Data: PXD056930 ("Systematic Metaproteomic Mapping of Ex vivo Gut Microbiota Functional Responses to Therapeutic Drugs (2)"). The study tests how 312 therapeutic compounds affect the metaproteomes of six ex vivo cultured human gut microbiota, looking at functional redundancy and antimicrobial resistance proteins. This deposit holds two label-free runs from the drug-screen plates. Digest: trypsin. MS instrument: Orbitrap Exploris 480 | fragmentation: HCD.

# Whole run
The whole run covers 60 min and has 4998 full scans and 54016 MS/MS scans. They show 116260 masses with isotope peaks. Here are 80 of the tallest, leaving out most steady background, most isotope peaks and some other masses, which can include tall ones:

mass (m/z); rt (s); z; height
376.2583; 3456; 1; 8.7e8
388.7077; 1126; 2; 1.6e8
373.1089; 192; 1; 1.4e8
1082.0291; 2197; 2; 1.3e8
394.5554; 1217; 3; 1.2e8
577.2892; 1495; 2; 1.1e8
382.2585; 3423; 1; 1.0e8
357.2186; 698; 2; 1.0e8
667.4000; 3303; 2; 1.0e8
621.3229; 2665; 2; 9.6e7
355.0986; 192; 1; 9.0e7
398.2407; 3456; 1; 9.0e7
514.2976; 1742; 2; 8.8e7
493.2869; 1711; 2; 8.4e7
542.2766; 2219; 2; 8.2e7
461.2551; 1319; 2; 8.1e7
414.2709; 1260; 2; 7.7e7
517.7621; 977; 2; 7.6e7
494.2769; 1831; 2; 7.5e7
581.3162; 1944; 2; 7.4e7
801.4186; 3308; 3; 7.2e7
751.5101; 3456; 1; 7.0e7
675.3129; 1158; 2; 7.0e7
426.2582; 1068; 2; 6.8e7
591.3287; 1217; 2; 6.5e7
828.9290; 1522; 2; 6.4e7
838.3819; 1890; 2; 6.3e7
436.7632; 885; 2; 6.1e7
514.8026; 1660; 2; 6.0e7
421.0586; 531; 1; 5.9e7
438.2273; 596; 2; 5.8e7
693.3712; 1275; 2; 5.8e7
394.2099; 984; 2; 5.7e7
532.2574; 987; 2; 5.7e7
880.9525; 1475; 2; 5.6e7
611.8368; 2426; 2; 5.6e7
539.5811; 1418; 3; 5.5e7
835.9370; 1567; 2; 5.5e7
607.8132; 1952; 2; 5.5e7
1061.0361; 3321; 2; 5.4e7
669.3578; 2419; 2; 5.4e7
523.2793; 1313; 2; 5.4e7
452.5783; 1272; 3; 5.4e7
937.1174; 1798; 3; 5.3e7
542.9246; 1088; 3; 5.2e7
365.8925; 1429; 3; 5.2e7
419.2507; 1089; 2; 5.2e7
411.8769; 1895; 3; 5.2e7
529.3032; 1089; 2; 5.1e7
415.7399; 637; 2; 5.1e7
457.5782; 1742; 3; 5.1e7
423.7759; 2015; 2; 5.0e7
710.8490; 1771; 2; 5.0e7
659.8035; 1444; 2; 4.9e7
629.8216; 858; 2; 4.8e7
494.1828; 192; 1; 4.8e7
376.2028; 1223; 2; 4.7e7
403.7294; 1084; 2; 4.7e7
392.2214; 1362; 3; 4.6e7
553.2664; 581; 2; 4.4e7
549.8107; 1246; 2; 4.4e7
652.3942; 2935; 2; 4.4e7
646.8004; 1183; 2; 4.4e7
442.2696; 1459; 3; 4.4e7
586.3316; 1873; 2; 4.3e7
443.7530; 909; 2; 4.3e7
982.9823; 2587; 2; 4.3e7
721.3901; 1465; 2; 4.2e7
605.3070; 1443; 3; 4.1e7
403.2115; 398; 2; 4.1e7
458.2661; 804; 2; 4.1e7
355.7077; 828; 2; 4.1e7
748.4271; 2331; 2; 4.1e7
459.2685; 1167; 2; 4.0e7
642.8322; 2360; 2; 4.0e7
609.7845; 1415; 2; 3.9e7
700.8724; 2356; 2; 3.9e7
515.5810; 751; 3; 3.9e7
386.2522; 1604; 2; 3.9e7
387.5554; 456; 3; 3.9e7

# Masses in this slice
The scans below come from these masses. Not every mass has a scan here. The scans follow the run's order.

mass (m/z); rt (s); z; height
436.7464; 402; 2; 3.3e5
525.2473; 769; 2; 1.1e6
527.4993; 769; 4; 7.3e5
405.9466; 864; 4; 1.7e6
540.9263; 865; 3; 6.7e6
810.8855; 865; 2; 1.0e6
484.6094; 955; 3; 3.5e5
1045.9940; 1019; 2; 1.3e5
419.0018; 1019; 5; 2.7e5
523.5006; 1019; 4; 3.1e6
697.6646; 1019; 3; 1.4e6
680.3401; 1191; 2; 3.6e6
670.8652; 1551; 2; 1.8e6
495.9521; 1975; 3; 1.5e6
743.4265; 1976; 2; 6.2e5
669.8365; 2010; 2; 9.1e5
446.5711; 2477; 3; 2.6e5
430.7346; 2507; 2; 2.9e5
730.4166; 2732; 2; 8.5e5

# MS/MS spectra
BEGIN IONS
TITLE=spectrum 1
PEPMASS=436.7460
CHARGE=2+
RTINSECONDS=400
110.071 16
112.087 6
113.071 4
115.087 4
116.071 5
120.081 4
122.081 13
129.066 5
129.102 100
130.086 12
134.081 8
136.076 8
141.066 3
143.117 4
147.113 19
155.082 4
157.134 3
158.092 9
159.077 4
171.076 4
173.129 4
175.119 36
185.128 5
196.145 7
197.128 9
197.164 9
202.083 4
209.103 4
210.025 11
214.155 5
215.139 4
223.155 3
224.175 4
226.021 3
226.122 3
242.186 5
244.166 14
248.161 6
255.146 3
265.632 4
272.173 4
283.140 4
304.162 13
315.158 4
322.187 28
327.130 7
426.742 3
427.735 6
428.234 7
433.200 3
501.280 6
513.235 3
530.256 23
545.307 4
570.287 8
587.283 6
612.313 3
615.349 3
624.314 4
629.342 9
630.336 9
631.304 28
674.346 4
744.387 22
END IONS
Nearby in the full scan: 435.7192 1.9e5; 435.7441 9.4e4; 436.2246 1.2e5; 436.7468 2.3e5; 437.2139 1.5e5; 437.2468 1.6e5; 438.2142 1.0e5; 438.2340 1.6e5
Hits:
1. KLTPEER (strong)
Explained peaks:
175.119	y1
631.304	y5
530.256	y4
744.387	y6
304.162	y2
158.092	y1-NH3
428.234	prec-NH3^2+
112.087	Imm-R-NH3
427.735	prec-H2O^2+
242.186	b2
224.175	b2-H2O
265.632	y4^2+
433.200	y3
513.235	y4-NH3

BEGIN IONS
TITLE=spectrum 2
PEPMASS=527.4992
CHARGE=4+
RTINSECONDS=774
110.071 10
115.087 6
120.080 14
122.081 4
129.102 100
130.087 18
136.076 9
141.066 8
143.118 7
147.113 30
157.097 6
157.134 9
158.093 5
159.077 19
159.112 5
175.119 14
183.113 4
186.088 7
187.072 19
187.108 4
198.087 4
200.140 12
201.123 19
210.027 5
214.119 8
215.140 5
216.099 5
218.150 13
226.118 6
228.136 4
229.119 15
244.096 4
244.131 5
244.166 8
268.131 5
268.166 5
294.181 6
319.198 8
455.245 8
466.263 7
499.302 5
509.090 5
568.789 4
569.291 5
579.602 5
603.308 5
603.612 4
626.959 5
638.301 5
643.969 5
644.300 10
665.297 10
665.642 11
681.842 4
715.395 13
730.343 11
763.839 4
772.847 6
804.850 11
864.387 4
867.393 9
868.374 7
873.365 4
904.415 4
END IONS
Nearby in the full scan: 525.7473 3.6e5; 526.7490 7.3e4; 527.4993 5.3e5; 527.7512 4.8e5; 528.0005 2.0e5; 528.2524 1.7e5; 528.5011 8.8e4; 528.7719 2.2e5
Hits:
1. IDAAKNEEDKENM[Oxidation]HFTAK (very strong)
Explained peaks:
129.102	y1-H2O
147.113	y1
201.123	a2
130.087	y1-NH3
229.119	b2
120.080	Imm-F
218.150	y2
200.140	y2-H2O
804.850	y13^2+
110.071	Imm-H
665.297	y17^3+
319.198	y3
466.263	y4
772.847	y13-CH4SO^2+
579.602	y14^3+
626.959	y16^3+
904.415	y15^2+

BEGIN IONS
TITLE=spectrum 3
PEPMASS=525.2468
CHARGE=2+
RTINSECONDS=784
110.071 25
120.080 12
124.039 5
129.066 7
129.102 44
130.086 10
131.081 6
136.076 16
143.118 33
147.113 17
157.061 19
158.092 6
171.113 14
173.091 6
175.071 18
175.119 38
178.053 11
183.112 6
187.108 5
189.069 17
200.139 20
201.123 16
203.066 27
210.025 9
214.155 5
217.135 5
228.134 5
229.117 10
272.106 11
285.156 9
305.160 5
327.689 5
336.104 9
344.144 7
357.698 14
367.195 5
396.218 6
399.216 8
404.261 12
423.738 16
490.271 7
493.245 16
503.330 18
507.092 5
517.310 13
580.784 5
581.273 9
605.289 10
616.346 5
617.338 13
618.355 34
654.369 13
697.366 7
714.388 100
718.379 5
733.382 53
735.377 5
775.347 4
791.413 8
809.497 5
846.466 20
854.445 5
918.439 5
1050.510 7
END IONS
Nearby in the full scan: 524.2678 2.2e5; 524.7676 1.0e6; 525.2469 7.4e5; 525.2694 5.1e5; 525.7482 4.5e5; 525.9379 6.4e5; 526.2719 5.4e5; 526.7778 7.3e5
Hits: none found

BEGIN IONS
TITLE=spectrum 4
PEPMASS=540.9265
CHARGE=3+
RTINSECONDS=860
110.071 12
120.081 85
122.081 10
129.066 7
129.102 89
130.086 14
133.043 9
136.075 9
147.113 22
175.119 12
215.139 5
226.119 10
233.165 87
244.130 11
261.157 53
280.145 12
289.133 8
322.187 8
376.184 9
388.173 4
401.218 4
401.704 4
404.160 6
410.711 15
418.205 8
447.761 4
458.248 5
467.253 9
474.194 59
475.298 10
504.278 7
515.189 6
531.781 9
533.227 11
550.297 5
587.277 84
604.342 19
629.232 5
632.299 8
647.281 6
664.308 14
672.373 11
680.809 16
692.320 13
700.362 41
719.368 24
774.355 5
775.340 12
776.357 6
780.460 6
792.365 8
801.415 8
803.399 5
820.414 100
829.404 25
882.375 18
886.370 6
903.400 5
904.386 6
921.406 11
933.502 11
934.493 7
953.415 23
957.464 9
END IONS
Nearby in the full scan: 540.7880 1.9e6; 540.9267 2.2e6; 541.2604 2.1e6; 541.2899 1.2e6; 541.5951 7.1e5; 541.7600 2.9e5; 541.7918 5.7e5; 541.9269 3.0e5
Hits:
1. SRDDLLEQC[Carbamidomethyl]KDNK (very strong)
Explained peaks:
129.102	y1-H2O
587.277	b5
474.194	b4
261.157	y2
700.362	b6
829.404	b7
147.113	y1
680.809	b11^2+
664.308	y5
130.086	y1-NH3
775.340	y6-NH3
244.130	y2-NH3
921.406	y7
957.464	b8
376.184	y3
133.043	Imm-C(cam)
801.415	a7
792.365	y6
504.278	y4
404.160	int. C[Carbamidomethyl]KD
647.281	y5-NH3
904.386	y7-NH3
903.400	y7-H2O
774.355	y6-H2O
388.173	y6-NH3^2+

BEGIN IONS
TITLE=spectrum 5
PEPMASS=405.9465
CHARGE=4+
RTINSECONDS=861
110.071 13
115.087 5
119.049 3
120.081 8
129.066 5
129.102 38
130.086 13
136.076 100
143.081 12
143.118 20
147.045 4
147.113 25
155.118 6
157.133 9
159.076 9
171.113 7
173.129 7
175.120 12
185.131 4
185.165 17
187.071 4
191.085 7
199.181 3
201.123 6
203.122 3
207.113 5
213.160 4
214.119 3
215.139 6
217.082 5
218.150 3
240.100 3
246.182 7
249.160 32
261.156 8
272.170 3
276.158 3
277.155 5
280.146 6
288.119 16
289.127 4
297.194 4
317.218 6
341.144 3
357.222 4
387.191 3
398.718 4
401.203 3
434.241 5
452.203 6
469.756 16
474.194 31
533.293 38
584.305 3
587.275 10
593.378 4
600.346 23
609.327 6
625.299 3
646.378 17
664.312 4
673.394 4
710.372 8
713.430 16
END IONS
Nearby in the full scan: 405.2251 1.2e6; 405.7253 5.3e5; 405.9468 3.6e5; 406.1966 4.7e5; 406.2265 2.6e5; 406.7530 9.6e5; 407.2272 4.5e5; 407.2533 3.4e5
The same neutral mass as scan 4, in a different charge state and at about the same time. Shared peaks include that scan's b4, b5, y1, y2 and y5.
Hits:
1. SRDDLLEQC[Carbamidomethyl]KDNK (strong)
Explained peaks:
129.102	y1-H2O
474.194	b4
147.113	y1
130.086	y1-NH3
587.275	b5
261.156	y2
452.203	y7-H2O^2+
664.312	y5

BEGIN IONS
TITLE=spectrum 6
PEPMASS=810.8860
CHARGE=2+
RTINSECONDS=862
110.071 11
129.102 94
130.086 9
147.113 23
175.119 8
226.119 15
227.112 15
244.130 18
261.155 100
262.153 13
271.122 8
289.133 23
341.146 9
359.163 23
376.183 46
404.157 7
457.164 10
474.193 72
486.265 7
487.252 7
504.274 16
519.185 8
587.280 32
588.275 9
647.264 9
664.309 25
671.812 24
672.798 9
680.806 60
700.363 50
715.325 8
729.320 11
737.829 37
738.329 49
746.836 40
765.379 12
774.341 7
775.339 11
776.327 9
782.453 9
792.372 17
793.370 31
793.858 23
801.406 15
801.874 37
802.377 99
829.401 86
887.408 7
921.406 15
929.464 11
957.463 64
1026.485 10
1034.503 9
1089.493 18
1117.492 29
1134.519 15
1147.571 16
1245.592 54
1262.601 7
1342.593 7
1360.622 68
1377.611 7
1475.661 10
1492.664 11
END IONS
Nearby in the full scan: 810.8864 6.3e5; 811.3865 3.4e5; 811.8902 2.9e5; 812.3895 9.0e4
Same neutral mass as scan 4, at another charge and at about the same time. Shared peaks include scan 4's b11^2+, y1, y2, y3, y4, y5, y6 and y7.
Hits:
1. SRDDLLEQC[Carbamidomethyl]KDNK (very strong)
Explained peaks:
261.155	y2
802.377	prec-NH3^2+
129.102	y1-H2O
829.401	b7
474.193	b4
1360.622	b11
957.463	b8
680.806	b11^2+
1245.592	b10
700.363	b6
738.329	b12^2+ isotope
376.183	y3
801.874	prec-H2O^2+
737.829	b12^2+
587.280	b5
1117.492	b9
664.309	y5
671.812	b11-H2O^2+
359.163	b3
147.113	y1
289.133	int. C[Carbamidomethyl]K
244.130	y2-NH3
1089.493	a9
792.372	y6
1147.571	y9
504.274	y4
921.406	y7
227.112	b2-NH3
801.406	a7
729.320	b12-NH3^2+
929.464	a8
775.339	y6-NH3
457.164	b4-NH3
1034.503	y8
130.086	y1-NH3
1377.611	y11
404.157	int. C[Carbamidomethyl]KD
487.252	y4-NH3
1262.601	y10
1342.593	b11-H2O
774.341	y6-H2O
486.265	y4-H2O

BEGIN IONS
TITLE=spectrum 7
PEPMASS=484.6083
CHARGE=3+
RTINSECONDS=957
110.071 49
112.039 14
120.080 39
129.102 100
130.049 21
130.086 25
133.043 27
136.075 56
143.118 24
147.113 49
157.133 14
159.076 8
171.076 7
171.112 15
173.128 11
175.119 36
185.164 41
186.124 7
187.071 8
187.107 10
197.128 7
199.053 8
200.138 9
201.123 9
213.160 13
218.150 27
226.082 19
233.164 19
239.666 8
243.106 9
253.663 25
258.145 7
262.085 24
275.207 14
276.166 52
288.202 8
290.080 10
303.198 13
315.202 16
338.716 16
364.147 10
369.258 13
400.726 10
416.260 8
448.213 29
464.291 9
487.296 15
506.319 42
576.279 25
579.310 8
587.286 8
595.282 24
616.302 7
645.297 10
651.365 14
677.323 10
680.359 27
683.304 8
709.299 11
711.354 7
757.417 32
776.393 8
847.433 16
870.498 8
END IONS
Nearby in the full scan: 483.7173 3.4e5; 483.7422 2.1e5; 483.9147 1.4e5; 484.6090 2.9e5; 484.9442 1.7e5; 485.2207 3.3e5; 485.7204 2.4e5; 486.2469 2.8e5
Hits:
1. RIVHVAVTPC[Carbamidomethyl]TAK (very strong)
Explained peaks:
129.102	y1-H2O
147.113	y1
110.071	Imm-H
506.319	b4
133.043	Imm-C(cam)
218.150	y2
576.279	y5
130.086	y1-NH3
253.663	b4^2+
338.716	b6^2+
847.433	y8
487.296	b9^2+
369.258	b3
303.198	b5^2+
677.323	y6
201.123	y2-NH3
200.138	y2-H2O
776.393	y7

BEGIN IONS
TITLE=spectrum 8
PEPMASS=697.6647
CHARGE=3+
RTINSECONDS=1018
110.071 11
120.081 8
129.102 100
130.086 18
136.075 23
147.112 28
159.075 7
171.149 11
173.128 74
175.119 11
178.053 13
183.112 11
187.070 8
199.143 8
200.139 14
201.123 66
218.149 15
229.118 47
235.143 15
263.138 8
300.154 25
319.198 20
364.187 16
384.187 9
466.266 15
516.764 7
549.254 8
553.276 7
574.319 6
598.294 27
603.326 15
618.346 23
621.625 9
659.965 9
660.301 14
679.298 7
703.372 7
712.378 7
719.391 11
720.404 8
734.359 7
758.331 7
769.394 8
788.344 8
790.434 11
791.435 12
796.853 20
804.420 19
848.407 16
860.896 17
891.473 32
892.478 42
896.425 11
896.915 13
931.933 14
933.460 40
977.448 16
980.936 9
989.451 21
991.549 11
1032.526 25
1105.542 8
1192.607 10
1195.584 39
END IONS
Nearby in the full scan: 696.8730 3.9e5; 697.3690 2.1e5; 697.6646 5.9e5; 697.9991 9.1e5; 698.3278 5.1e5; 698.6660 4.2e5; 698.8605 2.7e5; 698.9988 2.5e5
Compared with scan 2, the neutral mass is about 16.00 Da lighter. Shared peaks include scan 2's b2, y1, y2, y3 and y4. Moved by the same mass, divided by the ion's charge: scan 2's y13^2+ to 796.853, y15^2+ to 896.425, y16^3+ to 621.625, y17^3+ to 659.965.
Hits:
1. IDAAKNEEDKENMHFTAK (very strong)
Explained peaks:
129.102	y1-H2O
201.123	a2
229.118	b2
147.112	y1
300.154	b3
989.451	y17^2+
319.198	y3
796.853	y13^2+
130.086	y1-NH3
860.896	y14^2+
977.448	y8
848.407	y7
466.266	y4
218.149	y2
603.326	y5
660.301	y17^3+ isotope
200.139	y2-H2O
931.933	y16^2+
110.071	Imm-H
896.425	y15^2+
659.965	y17^3+
621.625	y16^3+
980.936	y17-NH3^2+
788.344	y13-NH3^2+
120.081	Imm-F
1105.542	y9
549.254	b10-NH3^2+
553.276	y9^2+
734.359	y6
Another precursor seems to contribute: TVYVETEGDKVR (2+, m/z 698.36): y1 175.119, b3 364.187, y6 703.372, y7 804.420, y8 933.460, y9 1032.526

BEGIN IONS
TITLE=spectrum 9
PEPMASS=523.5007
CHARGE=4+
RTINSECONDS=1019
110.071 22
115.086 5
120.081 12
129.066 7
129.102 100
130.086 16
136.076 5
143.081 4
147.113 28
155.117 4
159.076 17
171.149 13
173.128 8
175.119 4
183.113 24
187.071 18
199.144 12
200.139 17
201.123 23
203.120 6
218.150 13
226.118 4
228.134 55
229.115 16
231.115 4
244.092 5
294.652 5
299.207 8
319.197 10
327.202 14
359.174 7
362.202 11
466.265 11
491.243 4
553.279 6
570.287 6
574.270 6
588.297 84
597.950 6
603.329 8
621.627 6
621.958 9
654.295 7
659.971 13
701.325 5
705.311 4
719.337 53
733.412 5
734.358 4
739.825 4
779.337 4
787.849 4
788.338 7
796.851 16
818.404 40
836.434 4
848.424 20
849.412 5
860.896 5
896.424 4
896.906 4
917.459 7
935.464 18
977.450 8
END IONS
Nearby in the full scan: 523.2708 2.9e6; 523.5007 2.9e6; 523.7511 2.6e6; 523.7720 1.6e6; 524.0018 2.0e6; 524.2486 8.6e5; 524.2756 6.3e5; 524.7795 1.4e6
The same neutral mass as scan 8, at another charge and at about the same time. Shared peaks include scan 8's y7, y8, y9^2+, y13^2+, y14^2+, y15^2+, y16^3+ and y17^3+.
Hits:
1. IDAAKNEEDKENMHFTAK (very strong)
Explained peaks:
129.102	y1-H2O
147.113	y1
201.123	a2
110.071	Imm-H
848.424	y7
200.139	y2-H2O
130.086	y1-NH3
796.851	y13^2+
229.115	b2
218.150	y2
659.971	y17^3+
120.081	Imm-F
466.265	y4
319.197	y3
621.958	y16^3+ isotope
977.450	y8
603.329	y5
359.174	y6-NH3^2+
788.338	y13-NH3^2+
621.627	y16^3+
574.270	y14^3+
553.279	y9^2+
597.950	y15^3+
860.896	y14^2+
734.358	y6
739.825	y12^2+
787.849	y13-H2O^2+
896.424	y15^2+
Another precursor seems to contribute: GAVVMPEGTGK (2+, m/z 523.27): b2 129.066, b3 228.134, b4 327.202, y4 362.202, y5 491.243, y6 588.297, y7 719.337, y8 818.404

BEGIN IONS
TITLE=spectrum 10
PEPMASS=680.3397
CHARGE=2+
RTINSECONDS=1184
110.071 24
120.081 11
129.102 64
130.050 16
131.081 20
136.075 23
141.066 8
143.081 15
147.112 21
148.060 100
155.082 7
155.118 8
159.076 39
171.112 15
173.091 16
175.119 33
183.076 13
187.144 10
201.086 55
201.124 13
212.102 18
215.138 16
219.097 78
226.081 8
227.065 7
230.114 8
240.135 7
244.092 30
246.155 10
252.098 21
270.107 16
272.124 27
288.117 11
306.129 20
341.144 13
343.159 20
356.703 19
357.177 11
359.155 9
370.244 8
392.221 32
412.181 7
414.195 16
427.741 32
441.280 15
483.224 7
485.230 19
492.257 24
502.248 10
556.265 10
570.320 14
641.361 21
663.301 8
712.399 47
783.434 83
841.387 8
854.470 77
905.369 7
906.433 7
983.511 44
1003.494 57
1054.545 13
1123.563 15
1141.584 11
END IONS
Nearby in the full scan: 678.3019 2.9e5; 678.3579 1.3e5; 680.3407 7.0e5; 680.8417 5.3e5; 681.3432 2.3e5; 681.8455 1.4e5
Hits:
1. KVAAAEAAAAEASAE (very strong)
Explained peaks:
148.060	y1
783.434	b9
219.097	y2
854.470	b10
201.086	y2-H2O
712.399	b8
983.511	b11
159.076	int. AS
392.221	b9^2+
427.741	b10^2+
272.124	int. AAE
492.257	b11^2+
641.361	b7
343.159	int. AAAE
306.129	y3
131.081	int. AS-CO
356.703	b8^2+
212.102	int. ASA-H2O
130.050	y1-H2O
171.112	int. VA
441.280	b5
143.081	int. AA
1123.563	b13-H2O
570.320	b6
1054.545	b12
288.117	y3-H2O
1141.584	b13
359.155	y4-H2O
141.066	int. AS-H2O
230.114	int. ASA
370.244	b4

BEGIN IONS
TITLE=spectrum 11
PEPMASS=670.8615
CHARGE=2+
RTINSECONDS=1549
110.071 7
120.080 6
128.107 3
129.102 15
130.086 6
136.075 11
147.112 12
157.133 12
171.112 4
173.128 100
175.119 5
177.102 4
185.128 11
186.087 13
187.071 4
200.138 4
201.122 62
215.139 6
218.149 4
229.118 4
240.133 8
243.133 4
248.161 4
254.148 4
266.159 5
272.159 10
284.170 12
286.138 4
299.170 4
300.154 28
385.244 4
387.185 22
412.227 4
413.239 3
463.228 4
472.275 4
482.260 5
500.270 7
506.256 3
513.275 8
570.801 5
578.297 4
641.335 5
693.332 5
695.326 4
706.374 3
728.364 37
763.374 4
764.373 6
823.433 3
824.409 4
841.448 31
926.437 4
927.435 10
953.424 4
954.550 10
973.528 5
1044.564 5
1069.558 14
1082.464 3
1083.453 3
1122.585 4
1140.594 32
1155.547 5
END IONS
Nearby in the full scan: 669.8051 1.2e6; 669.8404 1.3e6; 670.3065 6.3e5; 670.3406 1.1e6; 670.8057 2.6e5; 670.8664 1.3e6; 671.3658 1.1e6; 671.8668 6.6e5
Hits:
1. TVADIISQTQHK (very strong)
Explained peaks:
173.128	a2
201.122	b2
728.364	y6
1140.594	y10
841.448	y7
387.185	b4
129.102	y1-H2O
1069.558	y9
147.112	y1
284.170	y2
272.159	b3
513.275	y4
110.071	Imm-H
500.270	b5
130.086	y1-NH3
570.801	y10^2+
482.260	b5-H2O
266.159	y2-H2O
641.335	y5
1122.585	y10-H2O
412.227	y3
472.275	a5
187.071	int. AD
286.138	int. VAD
171.112	int. VA
229.118	int. DI
254.148	b3-H2O
823.433	y7-H2O
Another precursor seems to contribute: IADIYANC[Carbamidomethyl]GITK (2+, m/z 669.84): b2 185.128, y2 248.161, b3 300.154, b4 413.239, y5 578.297, y7 763.374, y8 926.437

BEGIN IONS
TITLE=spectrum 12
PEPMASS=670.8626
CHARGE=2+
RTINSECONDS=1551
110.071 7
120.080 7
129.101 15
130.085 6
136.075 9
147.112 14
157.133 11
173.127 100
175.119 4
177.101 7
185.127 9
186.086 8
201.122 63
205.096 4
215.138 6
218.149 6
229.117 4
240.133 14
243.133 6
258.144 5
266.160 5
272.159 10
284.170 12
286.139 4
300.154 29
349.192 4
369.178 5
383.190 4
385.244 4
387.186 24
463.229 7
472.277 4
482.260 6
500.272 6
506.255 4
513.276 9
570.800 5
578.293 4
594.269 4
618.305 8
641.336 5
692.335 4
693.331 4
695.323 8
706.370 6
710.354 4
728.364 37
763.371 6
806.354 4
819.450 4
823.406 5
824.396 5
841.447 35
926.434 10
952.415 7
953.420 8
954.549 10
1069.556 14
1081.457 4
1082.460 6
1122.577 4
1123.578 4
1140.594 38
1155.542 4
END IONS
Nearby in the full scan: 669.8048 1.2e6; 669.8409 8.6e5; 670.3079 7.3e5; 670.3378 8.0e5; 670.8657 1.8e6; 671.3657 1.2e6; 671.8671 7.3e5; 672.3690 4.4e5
The same precursor as scan 11 and at about the same time. Shared peaks include that scan's y2, y4, y5, y6, y7, y9, y10 and y10^2+.
Hits:
1. TVADIISQTQHK (very strong)
Explained peaks:
173.127	a2
201.122	b2
1140.594	y10
728.364	y6
841.447	y7
387.186	b4
129.101	y1-H2O
1069.556	y9
147.112	y1
284.170	y2
272.159	b3
513.276	y4
110.071	Imm-H
130.085	y1-NH3
482.260	b5-H2O
500.272	b5
570.800	y10^2+
266.160	y2-H2O
641.336	y5
369.178	b4-H2O
286.139	int. VAD
1123.578	y10-NH3
229.117	int. DI
1122.577	y10-H2O
710.354	y6-H2O
472.277	a5
Another precursor seems to contribute: IADIYANC[Carbamidomethyl]GITK (2+, m/z 669.84): b2 185.127, b3 300.154, y5 578.293, y6 692.335, y7 763.371, y8 926.434

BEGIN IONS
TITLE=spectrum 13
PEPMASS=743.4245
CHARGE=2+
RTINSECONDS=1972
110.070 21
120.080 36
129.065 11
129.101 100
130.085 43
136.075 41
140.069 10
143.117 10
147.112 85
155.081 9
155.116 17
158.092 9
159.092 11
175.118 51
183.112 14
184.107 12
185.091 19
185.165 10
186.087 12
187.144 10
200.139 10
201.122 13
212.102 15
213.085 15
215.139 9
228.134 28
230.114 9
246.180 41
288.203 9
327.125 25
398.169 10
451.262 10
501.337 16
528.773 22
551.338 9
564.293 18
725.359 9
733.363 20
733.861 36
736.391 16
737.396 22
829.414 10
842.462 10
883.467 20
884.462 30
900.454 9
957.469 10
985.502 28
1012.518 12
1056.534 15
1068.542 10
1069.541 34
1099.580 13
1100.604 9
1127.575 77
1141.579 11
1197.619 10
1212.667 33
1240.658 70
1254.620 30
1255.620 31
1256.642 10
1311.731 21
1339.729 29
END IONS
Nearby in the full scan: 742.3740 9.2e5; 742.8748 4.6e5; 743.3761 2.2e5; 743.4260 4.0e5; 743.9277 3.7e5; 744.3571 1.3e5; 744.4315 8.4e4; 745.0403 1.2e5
Hits:
1. VQFLRPEDAALVK (very strong)
Explained peaks:
129.101	y1-H2O
147.112	y1
1127.575	b10
1240.658	b11
130.085	y1-NH3
246.180	y2
120.080	Imm-F
1212.667	a11
1339.729	b12
228.134	b2
985.502	b8
528.773	b9^2+
1311.731	a12
564.293	b10^2+
501.337	y5
1056.534	b9
1099.580	a10
842.462	y8
200.139	a2
Another precursor seems to contribute: QTGGAGQFGEVYLR (2+, m/z 741.87): y1 175.118, b2 230.114, y2 288.203, y3 451.262, y6 736.391, y7 883.467, y9 1068.542

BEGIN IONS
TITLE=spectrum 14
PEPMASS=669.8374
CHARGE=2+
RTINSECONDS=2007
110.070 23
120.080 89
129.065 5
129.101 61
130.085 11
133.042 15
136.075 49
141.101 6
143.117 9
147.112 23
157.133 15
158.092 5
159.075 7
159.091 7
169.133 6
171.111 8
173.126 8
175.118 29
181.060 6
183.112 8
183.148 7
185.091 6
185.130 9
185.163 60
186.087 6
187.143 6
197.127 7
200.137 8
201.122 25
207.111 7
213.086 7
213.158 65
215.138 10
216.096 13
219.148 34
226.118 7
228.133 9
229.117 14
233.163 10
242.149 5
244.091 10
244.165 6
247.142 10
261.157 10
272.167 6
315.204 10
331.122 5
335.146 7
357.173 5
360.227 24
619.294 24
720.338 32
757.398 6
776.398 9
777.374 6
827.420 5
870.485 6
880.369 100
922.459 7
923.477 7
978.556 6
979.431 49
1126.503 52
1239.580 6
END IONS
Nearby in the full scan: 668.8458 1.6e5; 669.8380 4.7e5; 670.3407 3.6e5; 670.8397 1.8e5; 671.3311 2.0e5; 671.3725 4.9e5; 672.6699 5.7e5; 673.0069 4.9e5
Hits:
1. VLFVC[Carbamidomethyl]TGNIC[Carbamidomethyl]R (very strong)
Explained peaks:
880.369	y7
120.080	Imm-F
213.158	b2
185.163	a2
1126.503	y9
979.431	y8
219.148	int. FV-CO
720.338	y6
175.118	y1
619.294	y5
360.227	b3
133.042	Imm-C(cam)
233.163	int. LF-CO
247.142	int. FV
261.157	int. LF
228.133	int. NI
200.137	int. NI-CO
335.146	y2
159.075	int. TG
1239.580	y10
158.092	y1-NH3

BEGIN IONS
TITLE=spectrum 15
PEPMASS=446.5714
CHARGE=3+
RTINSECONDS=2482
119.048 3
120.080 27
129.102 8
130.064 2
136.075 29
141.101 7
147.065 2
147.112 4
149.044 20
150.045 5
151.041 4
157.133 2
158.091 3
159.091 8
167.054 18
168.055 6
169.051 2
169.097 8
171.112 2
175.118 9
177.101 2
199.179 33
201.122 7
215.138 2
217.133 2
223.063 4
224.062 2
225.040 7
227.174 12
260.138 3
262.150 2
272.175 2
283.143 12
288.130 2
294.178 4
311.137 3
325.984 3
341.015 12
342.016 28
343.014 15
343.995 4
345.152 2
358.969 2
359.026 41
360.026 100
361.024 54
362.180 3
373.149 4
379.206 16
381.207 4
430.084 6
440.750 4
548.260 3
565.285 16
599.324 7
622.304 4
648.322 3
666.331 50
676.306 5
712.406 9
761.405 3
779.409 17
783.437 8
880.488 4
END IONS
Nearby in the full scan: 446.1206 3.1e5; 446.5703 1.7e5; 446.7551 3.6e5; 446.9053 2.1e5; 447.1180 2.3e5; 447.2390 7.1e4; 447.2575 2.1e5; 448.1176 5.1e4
Hits:
1. YFFPALSIHSR (strong)
Explained peaks:
136.075	Imm-Y
120.080	Imm-F
283.143	a2
175.118	y1
712.406	y6
783.437	y7
599.324	y5
440.750	y8^2+
880.488	y8
158.091	y1-NH3
311.137	b2
262.150	y2

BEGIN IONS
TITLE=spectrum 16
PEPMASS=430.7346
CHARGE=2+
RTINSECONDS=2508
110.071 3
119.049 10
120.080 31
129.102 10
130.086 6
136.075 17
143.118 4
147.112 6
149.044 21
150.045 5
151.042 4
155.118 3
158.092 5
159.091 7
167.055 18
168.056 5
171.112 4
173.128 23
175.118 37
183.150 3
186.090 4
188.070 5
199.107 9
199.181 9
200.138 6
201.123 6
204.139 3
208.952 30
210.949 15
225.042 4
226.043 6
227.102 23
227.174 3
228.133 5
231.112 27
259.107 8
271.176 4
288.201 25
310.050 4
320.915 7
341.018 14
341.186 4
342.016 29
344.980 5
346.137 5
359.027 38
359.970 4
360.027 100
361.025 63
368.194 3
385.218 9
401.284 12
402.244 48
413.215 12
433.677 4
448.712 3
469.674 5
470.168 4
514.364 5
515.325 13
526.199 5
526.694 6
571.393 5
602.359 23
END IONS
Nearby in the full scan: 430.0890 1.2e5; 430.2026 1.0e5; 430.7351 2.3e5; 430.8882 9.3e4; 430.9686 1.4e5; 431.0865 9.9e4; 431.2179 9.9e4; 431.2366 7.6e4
Hits: no confident match

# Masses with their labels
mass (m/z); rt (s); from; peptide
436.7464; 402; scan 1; KLTPEER
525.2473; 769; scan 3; unknown
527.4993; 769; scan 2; IDAAKNEEDKENM[Oxidation]HFTAK
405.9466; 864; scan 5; SRDDLLEQC[Carbamidomethyl]KDNK
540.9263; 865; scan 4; SRDDLLEQC[Carbamidomethyl]KDNK
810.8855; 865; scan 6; SRDDLLEQC[Carbamidomethyl]KDNK
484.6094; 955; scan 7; RIVHVAVTPC[Carbamidomethyl]TAK
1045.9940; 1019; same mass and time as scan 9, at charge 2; IDAAKNEEDKENMHFTAK
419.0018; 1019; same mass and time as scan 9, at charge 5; IDAAKNEEDKENMHFTAK
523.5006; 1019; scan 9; IDAAKNEEDKENMHFTAK
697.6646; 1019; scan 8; IDAAKNEEDKENMHFTAK
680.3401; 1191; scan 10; KVAAAEAAAAEASAE
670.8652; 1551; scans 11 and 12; TVADIISQTQHK
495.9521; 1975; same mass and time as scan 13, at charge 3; VQFLRPEDAALVK
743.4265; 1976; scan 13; VQFLRPEDAALVK
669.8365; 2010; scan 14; VLFVC[Carbamidomethyl]TGNIC[Carbamidomethyl]R
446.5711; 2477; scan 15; YFFPALSIHSR
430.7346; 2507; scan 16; unknown
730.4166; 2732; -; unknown